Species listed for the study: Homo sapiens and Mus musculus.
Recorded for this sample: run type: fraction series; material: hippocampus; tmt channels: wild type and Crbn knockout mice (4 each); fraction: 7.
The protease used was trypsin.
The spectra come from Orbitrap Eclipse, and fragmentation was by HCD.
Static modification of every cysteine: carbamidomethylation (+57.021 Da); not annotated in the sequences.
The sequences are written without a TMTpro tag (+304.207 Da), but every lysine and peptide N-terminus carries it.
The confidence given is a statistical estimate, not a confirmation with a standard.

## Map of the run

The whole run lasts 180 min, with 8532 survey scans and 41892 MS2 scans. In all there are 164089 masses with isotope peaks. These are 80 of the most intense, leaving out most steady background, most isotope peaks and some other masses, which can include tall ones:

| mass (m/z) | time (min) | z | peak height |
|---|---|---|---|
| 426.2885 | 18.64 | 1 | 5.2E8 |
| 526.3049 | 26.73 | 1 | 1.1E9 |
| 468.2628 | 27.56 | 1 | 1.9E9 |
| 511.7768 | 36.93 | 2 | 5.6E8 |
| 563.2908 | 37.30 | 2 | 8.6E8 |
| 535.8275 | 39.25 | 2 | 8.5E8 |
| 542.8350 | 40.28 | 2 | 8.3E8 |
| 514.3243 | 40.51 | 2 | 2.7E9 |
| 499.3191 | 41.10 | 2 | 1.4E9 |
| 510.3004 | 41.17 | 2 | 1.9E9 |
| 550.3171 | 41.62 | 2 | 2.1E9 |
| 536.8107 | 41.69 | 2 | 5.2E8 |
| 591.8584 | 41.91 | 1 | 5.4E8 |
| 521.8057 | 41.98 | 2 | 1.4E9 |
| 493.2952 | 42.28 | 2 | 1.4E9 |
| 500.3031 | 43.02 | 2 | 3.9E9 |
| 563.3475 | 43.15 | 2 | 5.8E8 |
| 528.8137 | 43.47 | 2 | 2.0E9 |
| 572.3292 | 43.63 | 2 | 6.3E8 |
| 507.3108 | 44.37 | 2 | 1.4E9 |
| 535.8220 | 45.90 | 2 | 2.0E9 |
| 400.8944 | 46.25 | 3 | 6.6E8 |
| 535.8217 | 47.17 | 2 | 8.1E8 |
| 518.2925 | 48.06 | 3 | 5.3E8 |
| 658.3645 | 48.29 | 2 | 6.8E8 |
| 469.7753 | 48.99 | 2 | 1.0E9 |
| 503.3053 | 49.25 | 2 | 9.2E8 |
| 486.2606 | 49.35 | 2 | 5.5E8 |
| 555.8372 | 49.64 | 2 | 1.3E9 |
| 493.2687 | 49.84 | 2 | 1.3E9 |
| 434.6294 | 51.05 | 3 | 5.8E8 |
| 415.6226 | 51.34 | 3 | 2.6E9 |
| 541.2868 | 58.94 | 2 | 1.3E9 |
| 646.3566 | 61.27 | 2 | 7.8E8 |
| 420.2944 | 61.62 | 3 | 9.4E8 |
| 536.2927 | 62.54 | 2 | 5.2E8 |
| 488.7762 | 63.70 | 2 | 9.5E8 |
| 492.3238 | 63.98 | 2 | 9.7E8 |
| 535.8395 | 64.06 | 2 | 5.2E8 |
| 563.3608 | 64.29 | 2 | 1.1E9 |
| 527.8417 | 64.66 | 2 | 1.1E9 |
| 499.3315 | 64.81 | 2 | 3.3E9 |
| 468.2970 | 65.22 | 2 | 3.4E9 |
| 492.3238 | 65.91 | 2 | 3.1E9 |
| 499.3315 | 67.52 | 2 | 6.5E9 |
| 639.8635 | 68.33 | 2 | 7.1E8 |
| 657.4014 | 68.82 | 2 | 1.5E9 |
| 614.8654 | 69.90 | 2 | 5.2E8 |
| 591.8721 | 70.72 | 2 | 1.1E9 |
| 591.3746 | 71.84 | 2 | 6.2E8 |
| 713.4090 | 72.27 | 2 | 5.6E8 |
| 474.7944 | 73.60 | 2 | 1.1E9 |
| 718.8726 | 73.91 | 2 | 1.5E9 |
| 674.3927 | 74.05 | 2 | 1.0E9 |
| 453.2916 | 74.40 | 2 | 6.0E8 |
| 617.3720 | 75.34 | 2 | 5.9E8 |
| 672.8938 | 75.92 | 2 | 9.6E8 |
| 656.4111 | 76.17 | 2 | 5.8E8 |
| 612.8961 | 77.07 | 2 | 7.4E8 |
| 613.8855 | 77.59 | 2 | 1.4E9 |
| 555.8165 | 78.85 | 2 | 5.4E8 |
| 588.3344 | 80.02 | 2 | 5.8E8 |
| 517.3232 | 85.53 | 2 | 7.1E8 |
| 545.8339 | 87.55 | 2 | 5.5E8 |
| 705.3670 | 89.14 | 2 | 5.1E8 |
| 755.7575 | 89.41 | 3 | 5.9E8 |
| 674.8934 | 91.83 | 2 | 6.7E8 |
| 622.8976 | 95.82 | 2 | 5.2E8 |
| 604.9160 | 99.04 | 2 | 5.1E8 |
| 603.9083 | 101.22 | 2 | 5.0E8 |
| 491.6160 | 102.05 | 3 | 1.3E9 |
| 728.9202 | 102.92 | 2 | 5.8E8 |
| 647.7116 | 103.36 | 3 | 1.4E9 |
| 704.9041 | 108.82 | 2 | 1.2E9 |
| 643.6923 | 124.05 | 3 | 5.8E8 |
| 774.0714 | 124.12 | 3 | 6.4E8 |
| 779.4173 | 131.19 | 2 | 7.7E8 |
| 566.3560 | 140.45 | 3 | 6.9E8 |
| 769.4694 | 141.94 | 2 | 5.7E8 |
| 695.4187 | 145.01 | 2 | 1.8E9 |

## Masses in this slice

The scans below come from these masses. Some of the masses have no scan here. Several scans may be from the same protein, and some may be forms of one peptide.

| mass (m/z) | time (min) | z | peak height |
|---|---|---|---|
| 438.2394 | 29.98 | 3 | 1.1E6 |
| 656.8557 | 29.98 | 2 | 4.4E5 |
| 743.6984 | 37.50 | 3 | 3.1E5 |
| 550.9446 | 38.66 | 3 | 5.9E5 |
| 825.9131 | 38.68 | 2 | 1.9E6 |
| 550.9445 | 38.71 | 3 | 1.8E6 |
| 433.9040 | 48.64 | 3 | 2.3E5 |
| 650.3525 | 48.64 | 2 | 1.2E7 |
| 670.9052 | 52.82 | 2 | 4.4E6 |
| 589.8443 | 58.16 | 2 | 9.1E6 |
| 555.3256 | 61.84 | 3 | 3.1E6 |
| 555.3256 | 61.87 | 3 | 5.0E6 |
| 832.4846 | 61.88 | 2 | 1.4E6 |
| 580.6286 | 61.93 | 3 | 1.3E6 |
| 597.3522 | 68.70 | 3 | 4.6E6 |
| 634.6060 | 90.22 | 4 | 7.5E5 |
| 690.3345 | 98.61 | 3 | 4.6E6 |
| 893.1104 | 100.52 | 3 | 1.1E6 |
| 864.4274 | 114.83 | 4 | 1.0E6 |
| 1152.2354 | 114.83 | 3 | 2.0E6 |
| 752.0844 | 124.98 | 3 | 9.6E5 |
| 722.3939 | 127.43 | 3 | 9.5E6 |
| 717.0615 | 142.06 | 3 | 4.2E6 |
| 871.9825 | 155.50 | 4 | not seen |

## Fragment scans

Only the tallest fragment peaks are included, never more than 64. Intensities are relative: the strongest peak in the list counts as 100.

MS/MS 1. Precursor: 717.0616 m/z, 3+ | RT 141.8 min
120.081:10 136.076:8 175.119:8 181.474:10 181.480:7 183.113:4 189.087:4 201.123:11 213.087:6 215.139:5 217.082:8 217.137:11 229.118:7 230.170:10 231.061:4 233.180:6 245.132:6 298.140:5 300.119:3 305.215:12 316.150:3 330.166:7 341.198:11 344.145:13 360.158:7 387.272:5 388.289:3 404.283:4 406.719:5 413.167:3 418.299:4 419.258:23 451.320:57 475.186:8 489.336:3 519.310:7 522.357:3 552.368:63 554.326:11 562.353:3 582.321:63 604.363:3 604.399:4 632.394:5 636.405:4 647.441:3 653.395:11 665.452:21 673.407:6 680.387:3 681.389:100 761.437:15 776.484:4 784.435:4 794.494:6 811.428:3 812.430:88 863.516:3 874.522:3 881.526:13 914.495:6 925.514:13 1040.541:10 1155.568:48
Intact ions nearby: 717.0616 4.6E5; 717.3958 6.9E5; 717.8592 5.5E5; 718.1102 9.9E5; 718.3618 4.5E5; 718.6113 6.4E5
Matched peaks: y1 451.320, y2 552.368, y3 665.452, y4 794.494, y5 881.526, y11++ 784.435, b1 419.258, b2 582.321, b3 681.389, b4 812.430, b5 925.514, b6 1040.541, b7 1155.568, y3-H2O 647.441, y4-H2O 776.484, y5-H2O 863.516, a2 554.326, a3 653.395, IS-H2O internal 183.113, SE-CO internal 189.087, IS internal 201.123, LT internal 215.139, SE internal 217.082, MI-CO internal 217.137, ID internal 229.118, DD internal 231.061, MI internal 245.132, DIS-H2O internal 298.140, DIS internal 316.150, ISE internal 330.166, IDD internal 344.145, MID internal 360.158, MIDD internal 475.186, imm. Y 136.076, whole tag 305.215
Candidate sequences:
1. NYVMIDDISELTK [99%]

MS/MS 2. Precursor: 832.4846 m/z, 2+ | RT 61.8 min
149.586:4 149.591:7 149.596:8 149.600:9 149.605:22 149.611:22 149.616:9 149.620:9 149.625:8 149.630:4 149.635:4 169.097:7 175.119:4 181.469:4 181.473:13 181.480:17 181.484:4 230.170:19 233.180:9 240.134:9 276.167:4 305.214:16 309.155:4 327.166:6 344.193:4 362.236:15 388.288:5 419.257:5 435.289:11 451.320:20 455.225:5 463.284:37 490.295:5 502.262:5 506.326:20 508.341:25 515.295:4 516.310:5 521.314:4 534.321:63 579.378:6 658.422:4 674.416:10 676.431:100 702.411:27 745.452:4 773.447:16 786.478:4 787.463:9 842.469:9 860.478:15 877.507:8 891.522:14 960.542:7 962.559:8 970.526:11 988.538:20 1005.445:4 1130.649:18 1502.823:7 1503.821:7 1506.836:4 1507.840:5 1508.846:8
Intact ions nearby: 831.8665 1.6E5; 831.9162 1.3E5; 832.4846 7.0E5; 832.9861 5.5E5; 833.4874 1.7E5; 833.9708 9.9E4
Matched peaks: y1 451.320, y2 508.341, y3 579.378, y4 676.431, y6 891.522, y7 962.559, y9 1130.649, b1 362.236, b2 463.284, b3 534.321, b5 702.411, b6 773.447, b7 860.478, b8 988.538, y4-H2O 658.422, y5-NH3 787.463, b3-H2O 516.310, b7-H2O 842.469, b8-H2O 970.526, a2 435.289, a3 506.326, a5 674.416, a6 745.452, a8 960.542, AP internal 169.097, APA internal 240.134, PAAS internal 327.166, PAASQ internal 455.225, whole tag 305.214
Candidate sequences:
1. GTAPAASQPAGK [99%]

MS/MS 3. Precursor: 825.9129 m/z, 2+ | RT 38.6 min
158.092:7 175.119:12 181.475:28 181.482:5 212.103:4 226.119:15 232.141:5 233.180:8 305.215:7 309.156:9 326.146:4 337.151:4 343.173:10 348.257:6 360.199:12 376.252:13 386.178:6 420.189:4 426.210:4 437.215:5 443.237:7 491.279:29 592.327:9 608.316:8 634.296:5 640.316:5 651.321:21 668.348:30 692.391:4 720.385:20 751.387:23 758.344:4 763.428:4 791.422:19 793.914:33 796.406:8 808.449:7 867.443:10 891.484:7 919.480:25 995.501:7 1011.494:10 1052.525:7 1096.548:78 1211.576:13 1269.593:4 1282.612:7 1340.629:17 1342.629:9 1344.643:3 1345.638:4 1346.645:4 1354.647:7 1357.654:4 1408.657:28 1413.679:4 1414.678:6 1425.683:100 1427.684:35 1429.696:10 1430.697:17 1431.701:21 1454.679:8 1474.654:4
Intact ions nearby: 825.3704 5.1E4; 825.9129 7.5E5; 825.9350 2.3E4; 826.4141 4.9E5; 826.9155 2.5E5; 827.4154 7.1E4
Matched peaks: y1 175.119, y2 232.141, y3 360.199, b1 376.252, b2 491.279, b3 592.327, b4 720.385, b5 791.422, b6 919.480, y1-NH3 158.092, y3-NH3 343.173, y4-CH4SO 443.237, y6-CH4SO 668.348, y7-CH4SO 796.406, y8-CH4SO 867.443, y9-CH4SO 995.501, y10-CH4SO 1096.548, y11-CH4SO 1211.576, a1 348.257, a4 692.391, a5 763.428, a6 891.484, precursor-CH4SO++ 793.914, whole tag 305.215
Candidate sequences:
1. ADTQAQPQM[Oxidation]QGR [99%]

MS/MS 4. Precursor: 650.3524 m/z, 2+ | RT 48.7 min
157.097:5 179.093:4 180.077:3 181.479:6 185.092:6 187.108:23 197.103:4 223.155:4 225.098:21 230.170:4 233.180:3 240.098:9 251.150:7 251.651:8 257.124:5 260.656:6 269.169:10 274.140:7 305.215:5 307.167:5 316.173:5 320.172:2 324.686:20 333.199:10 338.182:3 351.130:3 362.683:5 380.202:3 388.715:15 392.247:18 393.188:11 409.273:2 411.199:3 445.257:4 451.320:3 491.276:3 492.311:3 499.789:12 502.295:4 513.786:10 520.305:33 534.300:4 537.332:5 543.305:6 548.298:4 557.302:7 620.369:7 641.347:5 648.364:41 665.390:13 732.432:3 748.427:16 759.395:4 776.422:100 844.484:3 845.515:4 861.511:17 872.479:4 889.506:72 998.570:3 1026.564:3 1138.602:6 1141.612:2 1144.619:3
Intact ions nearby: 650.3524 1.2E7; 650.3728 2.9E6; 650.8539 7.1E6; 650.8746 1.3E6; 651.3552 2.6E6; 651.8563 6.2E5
Matched peaks: y2 187.108, y3 274.140, y4 411.199, b1 392.247, b2 520.305, b3 648.364, b4 776.422, b5 889.506, b6 1026.564, b6++ 513.786, b7++ 557.302, y4-H2O 393.188, b2-H2O 502.295, b4-NH3 759.395, b5-NH3 872.479, b7-H2O++ 548.298, a2 492.311, a3 620.369, a4 748.427, a5 861.511, a6 998.570, precursor-H2O++ 641.347, SP-CO internal 157.097, SP internal 185.092, HS-CO internal 197.103, LH-CO internal 223.155, HS internal 225.098, LH internal 251.150, QQ internal 257.124, LHS-H2O internal 320.172, LHS internal 338.182, whole tag 305.215
Candidate sequences:
1. SQQQLHSPA [99%]

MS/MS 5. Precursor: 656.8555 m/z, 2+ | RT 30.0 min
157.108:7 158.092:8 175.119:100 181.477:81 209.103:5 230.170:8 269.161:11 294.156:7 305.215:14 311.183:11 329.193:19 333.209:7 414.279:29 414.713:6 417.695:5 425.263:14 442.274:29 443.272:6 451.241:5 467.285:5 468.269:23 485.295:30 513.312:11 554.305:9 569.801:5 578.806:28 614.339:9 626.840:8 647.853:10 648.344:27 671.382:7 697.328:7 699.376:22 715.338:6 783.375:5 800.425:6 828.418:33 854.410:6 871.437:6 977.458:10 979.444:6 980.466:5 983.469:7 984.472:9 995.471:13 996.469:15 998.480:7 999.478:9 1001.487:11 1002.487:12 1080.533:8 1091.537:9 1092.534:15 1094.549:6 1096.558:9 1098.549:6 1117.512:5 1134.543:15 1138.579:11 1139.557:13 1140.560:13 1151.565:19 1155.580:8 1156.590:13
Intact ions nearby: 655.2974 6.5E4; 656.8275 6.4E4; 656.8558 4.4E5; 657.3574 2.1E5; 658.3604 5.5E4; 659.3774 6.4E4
Matched peaks: y1 175.119, y4 485.295, y5 614.339, y8 871.437, b1 442.274, b2 513.312, b4 699.376, b5 828.418, b5++ 414.713, b8++ 569.801, y1-H2O 157.108, y1-NH3 158.092, y4-H2O 467.285, y4-NH3 468.269, y7-NH3 783.375, y8-NH3 854.410, a1 414.279, a4 671.382, a5 800.425, precursor-H2O++ 647.853, precursor-NH3++ 648.344, PGR internal 311.183, whole tag 305.215
Candidate sequences:
1. HAGEEPGRR [98%]

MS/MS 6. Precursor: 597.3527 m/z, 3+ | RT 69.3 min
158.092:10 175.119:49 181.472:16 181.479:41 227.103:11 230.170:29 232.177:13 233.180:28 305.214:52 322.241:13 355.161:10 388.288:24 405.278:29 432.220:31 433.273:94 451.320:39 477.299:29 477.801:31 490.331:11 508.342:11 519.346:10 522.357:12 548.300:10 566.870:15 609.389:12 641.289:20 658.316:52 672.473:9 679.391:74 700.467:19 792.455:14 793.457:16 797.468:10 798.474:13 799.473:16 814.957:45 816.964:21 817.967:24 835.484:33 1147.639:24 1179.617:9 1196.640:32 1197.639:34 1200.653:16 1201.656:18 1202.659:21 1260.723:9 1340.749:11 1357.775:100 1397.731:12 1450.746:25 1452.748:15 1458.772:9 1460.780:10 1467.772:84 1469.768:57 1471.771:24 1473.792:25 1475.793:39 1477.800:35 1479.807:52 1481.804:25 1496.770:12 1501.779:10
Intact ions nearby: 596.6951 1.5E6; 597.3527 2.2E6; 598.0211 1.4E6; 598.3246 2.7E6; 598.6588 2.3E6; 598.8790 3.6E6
Matched peaks: y1 175.119, y3 432.220, y5 658.316, y7 1147.639, y8 1260.723, y9 1357.775, y9++ 679.391, b1 433.273, b5++ 566.870, y1-NH3 158.092, y5-NH3 641.289, y9-NH3 1340.749, a1 405.278, PEQ internal 355.161, PLGK internal 700.467, whole tag 305.214
Candidate sequences:
1. QPLGKPEQER [99%]

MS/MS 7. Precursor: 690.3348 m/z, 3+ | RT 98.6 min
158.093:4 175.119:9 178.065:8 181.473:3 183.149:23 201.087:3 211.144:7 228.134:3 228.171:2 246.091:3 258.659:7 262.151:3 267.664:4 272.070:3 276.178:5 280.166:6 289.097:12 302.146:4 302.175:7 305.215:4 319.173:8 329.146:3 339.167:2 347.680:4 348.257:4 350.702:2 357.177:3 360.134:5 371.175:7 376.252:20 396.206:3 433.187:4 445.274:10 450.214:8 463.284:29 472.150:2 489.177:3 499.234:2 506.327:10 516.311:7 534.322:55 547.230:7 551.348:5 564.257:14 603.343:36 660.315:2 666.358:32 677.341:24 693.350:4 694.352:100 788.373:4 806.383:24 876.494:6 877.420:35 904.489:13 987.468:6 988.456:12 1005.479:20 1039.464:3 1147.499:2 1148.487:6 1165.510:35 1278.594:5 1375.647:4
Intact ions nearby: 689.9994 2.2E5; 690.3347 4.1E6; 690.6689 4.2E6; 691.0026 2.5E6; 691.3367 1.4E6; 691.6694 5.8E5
Matched peaks: y1 175.119, y2 262.151, y3 319.173, y4 450.214, y5 564.257, y6 677.341, y7 806.383, y8 877.420, y9 1005.479, y10 1165.510, y11 1278.594, y12 1375.647, b1 376.252, b2 463.284, b3 534.322, b4 694.352, b6 904.489, y1-NH3 158.093, y3-NH3 302.146, y4-NH3 433.187, y5-NH3 547.230, y6-NH3 660.315, y7-H2O 788.373, y9-H2O 987.468, y9-NH3 988.456, y10-H2O 1147.499, y10-NH3 1148.487, b2-H2O 445.274, b3-H2O 516.311, a1 348.257, a3 506.327, a4 666.358, a6 876.494, PL-CO internal 183.149, AE internal 201.087, PL internal 211.144, LN internal 228.134, NM internal 246.091, CQ internal 289.097, QAE internal 329.146, ELN-H2O internal 339.167, ELN internal 357.177, CQA internal 360.134, CPL internal 371.175, CQAE internal 489.177, PLCQ internal 499.234, whole tag 305.215
Candidate sequences:
1. ASACPLCQAELNMGSR [99%]

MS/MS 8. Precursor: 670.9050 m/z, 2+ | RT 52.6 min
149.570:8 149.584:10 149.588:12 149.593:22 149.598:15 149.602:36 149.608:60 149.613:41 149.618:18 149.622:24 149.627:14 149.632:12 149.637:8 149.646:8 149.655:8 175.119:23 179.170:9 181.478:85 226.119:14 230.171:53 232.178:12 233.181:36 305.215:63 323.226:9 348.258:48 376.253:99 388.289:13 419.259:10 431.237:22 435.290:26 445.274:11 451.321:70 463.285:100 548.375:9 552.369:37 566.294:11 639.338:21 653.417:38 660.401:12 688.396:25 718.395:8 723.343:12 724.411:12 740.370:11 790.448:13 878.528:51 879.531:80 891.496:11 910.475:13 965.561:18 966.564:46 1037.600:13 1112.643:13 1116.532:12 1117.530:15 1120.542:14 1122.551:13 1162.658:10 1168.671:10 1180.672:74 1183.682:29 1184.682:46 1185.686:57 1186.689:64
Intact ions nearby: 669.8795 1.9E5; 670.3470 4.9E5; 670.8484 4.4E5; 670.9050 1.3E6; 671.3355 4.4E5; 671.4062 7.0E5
Matched peaks: y1 451.321, y2 552.369, y3 653.417, y5 878.528, y6 965.561, b1 376.253, b2 463.285, b4 688.396, b2-H2O 445.274, a1 348.258, a2 435.290, a4 660.401, whole tag 305.215
Candidate sequences:
1. ASPQTTK [98%]

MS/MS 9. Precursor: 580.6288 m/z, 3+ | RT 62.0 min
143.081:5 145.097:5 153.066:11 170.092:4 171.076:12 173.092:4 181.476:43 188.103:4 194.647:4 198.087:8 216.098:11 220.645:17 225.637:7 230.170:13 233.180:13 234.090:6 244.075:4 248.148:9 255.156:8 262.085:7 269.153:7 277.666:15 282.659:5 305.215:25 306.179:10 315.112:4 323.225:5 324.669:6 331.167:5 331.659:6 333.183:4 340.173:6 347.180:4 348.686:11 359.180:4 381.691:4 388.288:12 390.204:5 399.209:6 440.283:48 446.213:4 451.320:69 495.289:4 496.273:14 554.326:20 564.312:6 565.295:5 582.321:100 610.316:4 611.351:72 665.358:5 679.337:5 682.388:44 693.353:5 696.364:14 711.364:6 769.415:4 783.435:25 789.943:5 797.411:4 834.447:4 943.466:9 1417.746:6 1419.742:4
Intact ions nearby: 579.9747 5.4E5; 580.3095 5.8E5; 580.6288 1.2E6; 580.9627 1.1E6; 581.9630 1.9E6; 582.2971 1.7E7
Matched peaks: y1 451.320, y2 611.351, y2++ 306.179, y3 682.388, y4 783.435, y5 943.466, b2 582.321, b3 696.364, b4 797.411, y3-NH3 665.358, y3-NH3++ 333.183, b2-H2O 564.312, b2-NH3 565.295, b3-NH3 679.337, a2 554.326, a4 769.415, TA-CO internal 145.097, TA internal 173.092, NT-CO internal 188.103, NT-H2O internal 198.087, NT internal 216.098, TC-CO internal 234.090, TC-H2O internal 244.075, TC internal 262.085, whole tag 305.215
Candidate sequences:
1. NYNTCTACK [99%]

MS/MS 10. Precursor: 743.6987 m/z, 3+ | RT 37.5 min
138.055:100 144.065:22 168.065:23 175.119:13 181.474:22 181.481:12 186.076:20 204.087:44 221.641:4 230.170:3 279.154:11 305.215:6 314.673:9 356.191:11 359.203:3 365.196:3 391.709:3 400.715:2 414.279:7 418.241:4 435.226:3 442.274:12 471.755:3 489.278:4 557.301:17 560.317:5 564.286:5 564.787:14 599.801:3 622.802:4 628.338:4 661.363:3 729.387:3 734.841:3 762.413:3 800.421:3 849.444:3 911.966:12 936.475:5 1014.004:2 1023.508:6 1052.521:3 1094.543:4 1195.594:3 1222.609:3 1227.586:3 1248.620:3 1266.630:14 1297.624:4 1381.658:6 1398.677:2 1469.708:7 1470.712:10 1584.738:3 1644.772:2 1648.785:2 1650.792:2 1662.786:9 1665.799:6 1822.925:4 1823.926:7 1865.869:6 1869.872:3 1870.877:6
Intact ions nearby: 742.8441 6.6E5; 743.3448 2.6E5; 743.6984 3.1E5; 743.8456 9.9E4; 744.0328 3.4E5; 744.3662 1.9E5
Matched peaks: y1 175.119, y4 418.241, y5 489.278, y6 560.317, y7 661.363, y8 762.413, y9 849.444, y10 936.475, y11 1023.508, y12 1094.543, y13 1195.594, y14 1266.630, y15 1381.658, b1 442.274, b1++ 221.641, b2 557.301, b2++ 279.154, b3 628.338, b3++ 314.673, b4 729.387, b4++ 365.196, b5 800.421, b5++ 400.715, y14-H2O 1248.620, b4-H2O++ 356.191, b5-H2O++ 391.709, b6-H2O++ 435.226, a1 414.279, ox HexNAc fragment 138.055, ox HexNAc fragment 144.065, ox HexNAc-2H2O 168.065, ox HexNAc-H2O 186.076, ox HexNAc 204.087, Y0++ 911.966, Y0 1822.925, whole tag 305.215, Y0 13C 1823.926
Candidate sequences:
1. HDATASSSTTAAATAR with O-linked sugar of composition HexNAc2 (+406.159 Da) (unlocalised) [90%]

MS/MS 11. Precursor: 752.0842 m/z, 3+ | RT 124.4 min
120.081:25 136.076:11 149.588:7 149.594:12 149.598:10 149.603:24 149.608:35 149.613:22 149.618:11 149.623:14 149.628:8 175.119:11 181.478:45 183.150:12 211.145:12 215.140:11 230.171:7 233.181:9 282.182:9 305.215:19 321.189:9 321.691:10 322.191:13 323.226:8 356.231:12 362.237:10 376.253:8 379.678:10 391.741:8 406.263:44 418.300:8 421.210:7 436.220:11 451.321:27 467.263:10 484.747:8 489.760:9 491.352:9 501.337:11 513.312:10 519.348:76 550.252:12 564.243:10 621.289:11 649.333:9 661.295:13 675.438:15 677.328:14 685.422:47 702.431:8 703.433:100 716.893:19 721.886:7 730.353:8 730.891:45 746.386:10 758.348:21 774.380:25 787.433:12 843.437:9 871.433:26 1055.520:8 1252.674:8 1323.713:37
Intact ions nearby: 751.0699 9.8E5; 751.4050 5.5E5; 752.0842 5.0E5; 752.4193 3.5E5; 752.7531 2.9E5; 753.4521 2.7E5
Matched peaks: y2 215.140, b1 406.263, b2 519.348, b4 703.433, b9 1252.674, b10 1323.713, b11++ 730.891, b12++ 787.433, b2-H2O 501.337, b4-H2O 685.422, b11-H2O++ 721.886, a2 491.352, a4 675.438, PLA internal 282.182, AHL internal 322.191, PPPE internal 421.210, PLAGQ internal 467.263, PPPEE internal 550.252, PEEAH internal 564.243, PPPEEA internal 621.289, PPEEAH internal 661.295, PEEAHL internal 677.328, whole tag 305.215
Candidate sequences:
1. TLPSPPPEEAHLPLAGQVP [90%]

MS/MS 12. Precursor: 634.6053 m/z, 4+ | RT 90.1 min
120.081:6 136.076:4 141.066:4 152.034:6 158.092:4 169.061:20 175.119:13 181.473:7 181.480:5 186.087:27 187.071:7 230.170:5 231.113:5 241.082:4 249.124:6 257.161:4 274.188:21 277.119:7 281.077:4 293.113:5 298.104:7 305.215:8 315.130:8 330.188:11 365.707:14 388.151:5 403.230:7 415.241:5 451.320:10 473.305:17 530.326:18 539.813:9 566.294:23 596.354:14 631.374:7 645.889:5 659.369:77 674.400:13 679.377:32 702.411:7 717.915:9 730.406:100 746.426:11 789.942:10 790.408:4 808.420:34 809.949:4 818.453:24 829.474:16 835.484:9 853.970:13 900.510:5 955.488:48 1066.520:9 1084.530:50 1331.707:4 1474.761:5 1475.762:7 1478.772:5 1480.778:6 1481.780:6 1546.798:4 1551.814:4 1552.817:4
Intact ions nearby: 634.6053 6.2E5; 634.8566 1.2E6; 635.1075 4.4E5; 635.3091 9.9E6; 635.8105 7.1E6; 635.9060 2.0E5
Matched peaks: y1 451.320, y5 835.484, y7++ 539.813, y8++ 596.354, y9++ 645.889, y10++ 674.400, y11++ 717.915, y12++ 746.426, y13++ 789.942, y14++ 818.453, y15++ 853.970, b2 473.305, b3 530.326, b4 659.369, b5 730.406, b6 829.474, b7 900.510, a4 631.374, a5 702.411, GE-H2O internal 169.061, GE internal 187.071, whole tag 305.215
Candidate sequences:
1. PAGEAVAGSGSGVLSRPASEK [99%]

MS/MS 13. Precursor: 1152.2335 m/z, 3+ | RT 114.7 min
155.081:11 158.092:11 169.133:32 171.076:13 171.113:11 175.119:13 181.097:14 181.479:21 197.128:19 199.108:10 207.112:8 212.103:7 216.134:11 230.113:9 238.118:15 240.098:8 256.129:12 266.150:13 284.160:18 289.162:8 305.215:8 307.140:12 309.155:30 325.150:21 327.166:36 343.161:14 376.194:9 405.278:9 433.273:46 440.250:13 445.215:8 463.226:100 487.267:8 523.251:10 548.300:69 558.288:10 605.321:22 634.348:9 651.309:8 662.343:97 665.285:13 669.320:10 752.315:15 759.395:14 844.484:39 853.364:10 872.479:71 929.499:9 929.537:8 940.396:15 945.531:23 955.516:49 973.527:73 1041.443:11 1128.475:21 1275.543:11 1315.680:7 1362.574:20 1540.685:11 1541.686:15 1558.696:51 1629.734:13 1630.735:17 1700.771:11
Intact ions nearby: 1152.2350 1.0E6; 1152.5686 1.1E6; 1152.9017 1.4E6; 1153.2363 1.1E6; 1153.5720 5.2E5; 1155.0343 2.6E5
Matched peaks: y1 175.119, y3 289.162, y4 376.194, y5 463.226, y7 665.285, y8 752.315, y9 853.364, y10 940.396, y11 1041.443, y12 1128.475, y13 1275.543, y14 1362.574, y16 1558.696, y17 1629.734, y18 1700.771, b1 433.273, b2 548.300, b3 605.321, b4 662.343, b5 759.395, b6 872.479, b7 973.527, b11 1315.680, y1-NH3 158.092, y5-H2O 445.215, y16-H2O 1540.685, b7-H2O 955.516, a1 405.278, a4 634.348, a6 844.484, a7 945.531, GP internal 155.081, PV-CO internal 169.133, TP-CO internal 171.113, TP-H2O internal 181.097, PV internal 197.128, TP internal 199.108, GGP internal 212.103, TQ internal 230.113, TPG-H2O internal 238.118, TPG internal 256.129, PVS-H2O internal 266.150, PVS internal 284.160, PTQ-H2O internal 309.155, PTQ internal 327.166, PGTS internal 343.161, PTQL internal 440.250, whole tag 305.215, y16-H2O 13C 1541.686, y17 13C 1630.735
Candidate sequences:
1. QN[Deamidated]GGPLTPGTSPTQLAAPVSFSTSTSSDSSGGR [98%]

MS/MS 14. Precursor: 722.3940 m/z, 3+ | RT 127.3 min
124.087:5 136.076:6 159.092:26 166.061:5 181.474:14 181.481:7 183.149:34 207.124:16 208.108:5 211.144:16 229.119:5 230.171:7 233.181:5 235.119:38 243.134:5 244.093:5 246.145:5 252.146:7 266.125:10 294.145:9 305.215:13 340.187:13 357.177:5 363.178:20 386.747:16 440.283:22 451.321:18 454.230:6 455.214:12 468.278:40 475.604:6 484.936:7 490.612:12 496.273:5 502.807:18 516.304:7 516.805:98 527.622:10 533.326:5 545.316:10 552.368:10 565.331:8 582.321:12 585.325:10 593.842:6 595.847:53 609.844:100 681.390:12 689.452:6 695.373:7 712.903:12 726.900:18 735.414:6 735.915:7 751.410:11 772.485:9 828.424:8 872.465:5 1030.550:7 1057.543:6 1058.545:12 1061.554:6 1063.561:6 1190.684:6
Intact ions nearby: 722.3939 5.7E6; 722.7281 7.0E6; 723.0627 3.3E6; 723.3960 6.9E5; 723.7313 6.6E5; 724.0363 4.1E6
Relative to scan 1, this peptide measures about 16.00 Da heavier. Shared peaks include scan 1's b2, b3, y1 and y2. Moved by the same mass: that scan's b4 to 828.424.
Matched peaks: y1 451.321, y2 552.368, b2 582.321, b3 681.390, b4 828.424, imm. Y 136.076, whole tag 305.215
Candidate sequences:
1. NYVM[Oxidation]IDDISELTK [90%]

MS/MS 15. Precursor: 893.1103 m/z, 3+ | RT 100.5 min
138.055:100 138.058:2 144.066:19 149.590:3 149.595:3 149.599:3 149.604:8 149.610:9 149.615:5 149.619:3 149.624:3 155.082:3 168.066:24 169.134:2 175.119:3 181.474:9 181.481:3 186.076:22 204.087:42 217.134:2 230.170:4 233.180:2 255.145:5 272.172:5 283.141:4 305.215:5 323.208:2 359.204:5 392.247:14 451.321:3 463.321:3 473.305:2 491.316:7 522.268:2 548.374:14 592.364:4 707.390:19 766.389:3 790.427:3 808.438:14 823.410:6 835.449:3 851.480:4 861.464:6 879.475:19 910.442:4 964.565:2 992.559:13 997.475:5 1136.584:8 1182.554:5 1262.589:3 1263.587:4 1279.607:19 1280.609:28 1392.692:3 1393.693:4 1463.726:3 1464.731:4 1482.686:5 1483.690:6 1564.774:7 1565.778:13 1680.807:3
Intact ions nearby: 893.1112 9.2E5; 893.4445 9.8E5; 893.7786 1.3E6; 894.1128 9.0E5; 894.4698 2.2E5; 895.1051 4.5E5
Matched peaks: none made
Candidate sequences: no confident match

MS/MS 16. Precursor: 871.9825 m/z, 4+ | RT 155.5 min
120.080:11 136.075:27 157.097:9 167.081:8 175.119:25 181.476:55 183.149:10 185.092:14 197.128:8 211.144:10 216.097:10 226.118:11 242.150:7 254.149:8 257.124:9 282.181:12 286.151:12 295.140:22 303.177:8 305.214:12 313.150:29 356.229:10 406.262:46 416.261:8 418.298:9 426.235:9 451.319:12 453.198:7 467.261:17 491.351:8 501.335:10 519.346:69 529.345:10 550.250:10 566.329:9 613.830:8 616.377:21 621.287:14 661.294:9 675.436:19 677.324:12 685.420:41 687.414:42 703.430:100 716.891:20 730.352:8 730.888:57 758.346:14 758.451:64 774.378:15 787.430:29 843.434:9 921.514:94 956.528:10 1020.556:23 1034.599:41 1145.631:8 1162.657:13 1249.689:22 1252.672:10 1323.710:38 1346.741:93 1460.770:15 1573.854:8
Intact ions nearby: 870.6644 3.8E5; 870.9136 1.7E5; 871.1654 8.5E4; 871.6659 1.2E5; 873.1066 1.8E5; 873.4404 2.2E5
Relative to scan 11, this peptide measures about 1230.67 Da heavier. Shared peaks include scan 11's b1, b2, b4, b9, b10, b11++ and b12++.
Matched peaks: y1 175.119, y2 303.177, y3 416.261, y4 529.345, y5 616.377, y6 687.414, y7 758.451, y8 921.514, y9 1034.599, y10 1162.657, y11 1249.689, y12 1346.741, b1 406.262, b2 519.346, b4 703.430, b9 1252.672, b10 1323.710, b11 1460.770, b11++ 730.888, b12 1573.854, b12++ 787.430, b16++ 956.528, b17++ 1020.556, y2-NH3 286.151, y10-NH3 1145.631, b2-H2O 501.335, b4-H2O 685.420, a2 491.351, a4 675.436, PS-CO internal 157.097, PS-H2O internal 167.081, LP-CO internal 183.149, PS internal 185.092, VP internal 197.128, LP internal 211.144, SQ internal 216.097, QL internal 242.150, AGQ internal 257.124, PLA internal 282.181, PSQ-H2O internal 295.140, PSQ internal 313.150, PSQL internal 426.235, PPEE internal 453.198, PLAGQ internal 467.261, PPPEE internal 550.250, PLAGQV internal 566.329, PPPEEA internal 621.287, PPEEAH internal 661.294, PEEAHL internal 677.324, imm. Y 136.075, whole tag 305.214
Candidate sequences:
1. TLPSPPPEEAHLPLAGQVPSQLYAASLLQR [99%]

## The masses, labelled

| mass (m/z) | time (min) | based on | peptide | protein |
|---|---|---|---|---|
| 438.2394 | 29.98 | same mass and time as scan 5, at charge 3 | HAGEEPGRR | Bsn |
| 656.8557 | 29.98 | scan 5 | HAGEEPGRR | Bsn |
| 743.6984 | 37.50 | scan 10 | HDATASSSTTAAATAR with O-linked sugar of composition HexNAc2 (+406.159 Da) (unlocalised) | Bsn |
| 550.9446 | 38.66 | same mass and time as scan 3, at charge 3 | ADTQAQPQM[Oxidation]QGR | Bsn |
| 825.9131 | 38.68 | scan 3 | ADTQAQPQM[Oxidation]QGR | Bsn |
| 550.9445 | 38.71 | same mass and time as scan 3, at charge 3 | ADTQAQPQM[Oxidation]QGR | Bsn |
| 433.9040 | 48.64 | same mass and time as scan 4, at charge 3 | SQQQLHSPA | Bsn |
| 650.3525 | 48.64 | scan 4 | SQQQLHSPA | Bsn |
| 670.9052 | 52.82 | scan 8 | ASPQTTK | Bsn |
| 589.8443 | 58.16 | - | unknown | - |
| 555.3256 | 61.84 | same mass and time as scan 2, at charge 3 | GTAPAASQPAGK | Bsn |
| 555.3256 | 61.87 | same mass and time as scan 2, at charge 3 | GTAPAASQPAGK | Bsn |
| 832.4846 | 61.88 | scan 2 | GTAPAASQPAGK | Bsn |
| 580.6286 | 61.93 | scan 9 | NYNTCTACK | Bsn |
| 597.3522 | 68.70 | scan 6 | QPLGKPEQER | Bsn |
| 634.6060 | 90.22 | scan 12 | PAGEAVAGSGSGVLSRPASEK | Bsn |
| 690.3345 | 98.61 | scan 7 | ASACPLCQAELNMGSR | Bsn |
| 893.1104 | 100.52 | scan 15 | unknown | - |
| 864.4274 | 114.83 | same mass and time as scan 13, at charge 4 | QN[Deamidated]GGPLTPGTSPTQLAAPVSFSTSTSSDSSGGR | Bsn |
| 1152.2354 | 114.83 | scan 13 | QN[Deamidated]GGPLTPGTSPTQLAAPVSFSTSTSSDSSGGR | Bsn |
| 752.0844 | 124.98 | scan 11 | TLPSPPPEEAHLPLAGQVP | Bsn |
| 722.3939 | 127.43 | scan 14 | NYVM[Oxidation]IDDISELTK | Bsn |
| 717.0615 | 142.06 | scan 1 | NYVMIDDISELTK | Bsn |
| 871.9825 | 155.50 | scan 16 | TLPSPPPEEAHLPLAGQVPSQLYAASLLQR | Bsn |

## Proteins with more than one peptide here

- Scans 1, 2, 3, 4, 5, 6, 7, 8, 9, 10, 11, 12, 13, 14 and 16: 14 peptides of Protein bassoon (Bsn, O88737). These scans cover residues 235-243, 253-262, 461-476, 480-488, 592-598, 1314-1346, 2344-2364, 2653-2668, 2905-2934, 3239-3251, 3666-3674, 3748-3759 and 3824-3835 of its 3942 residues.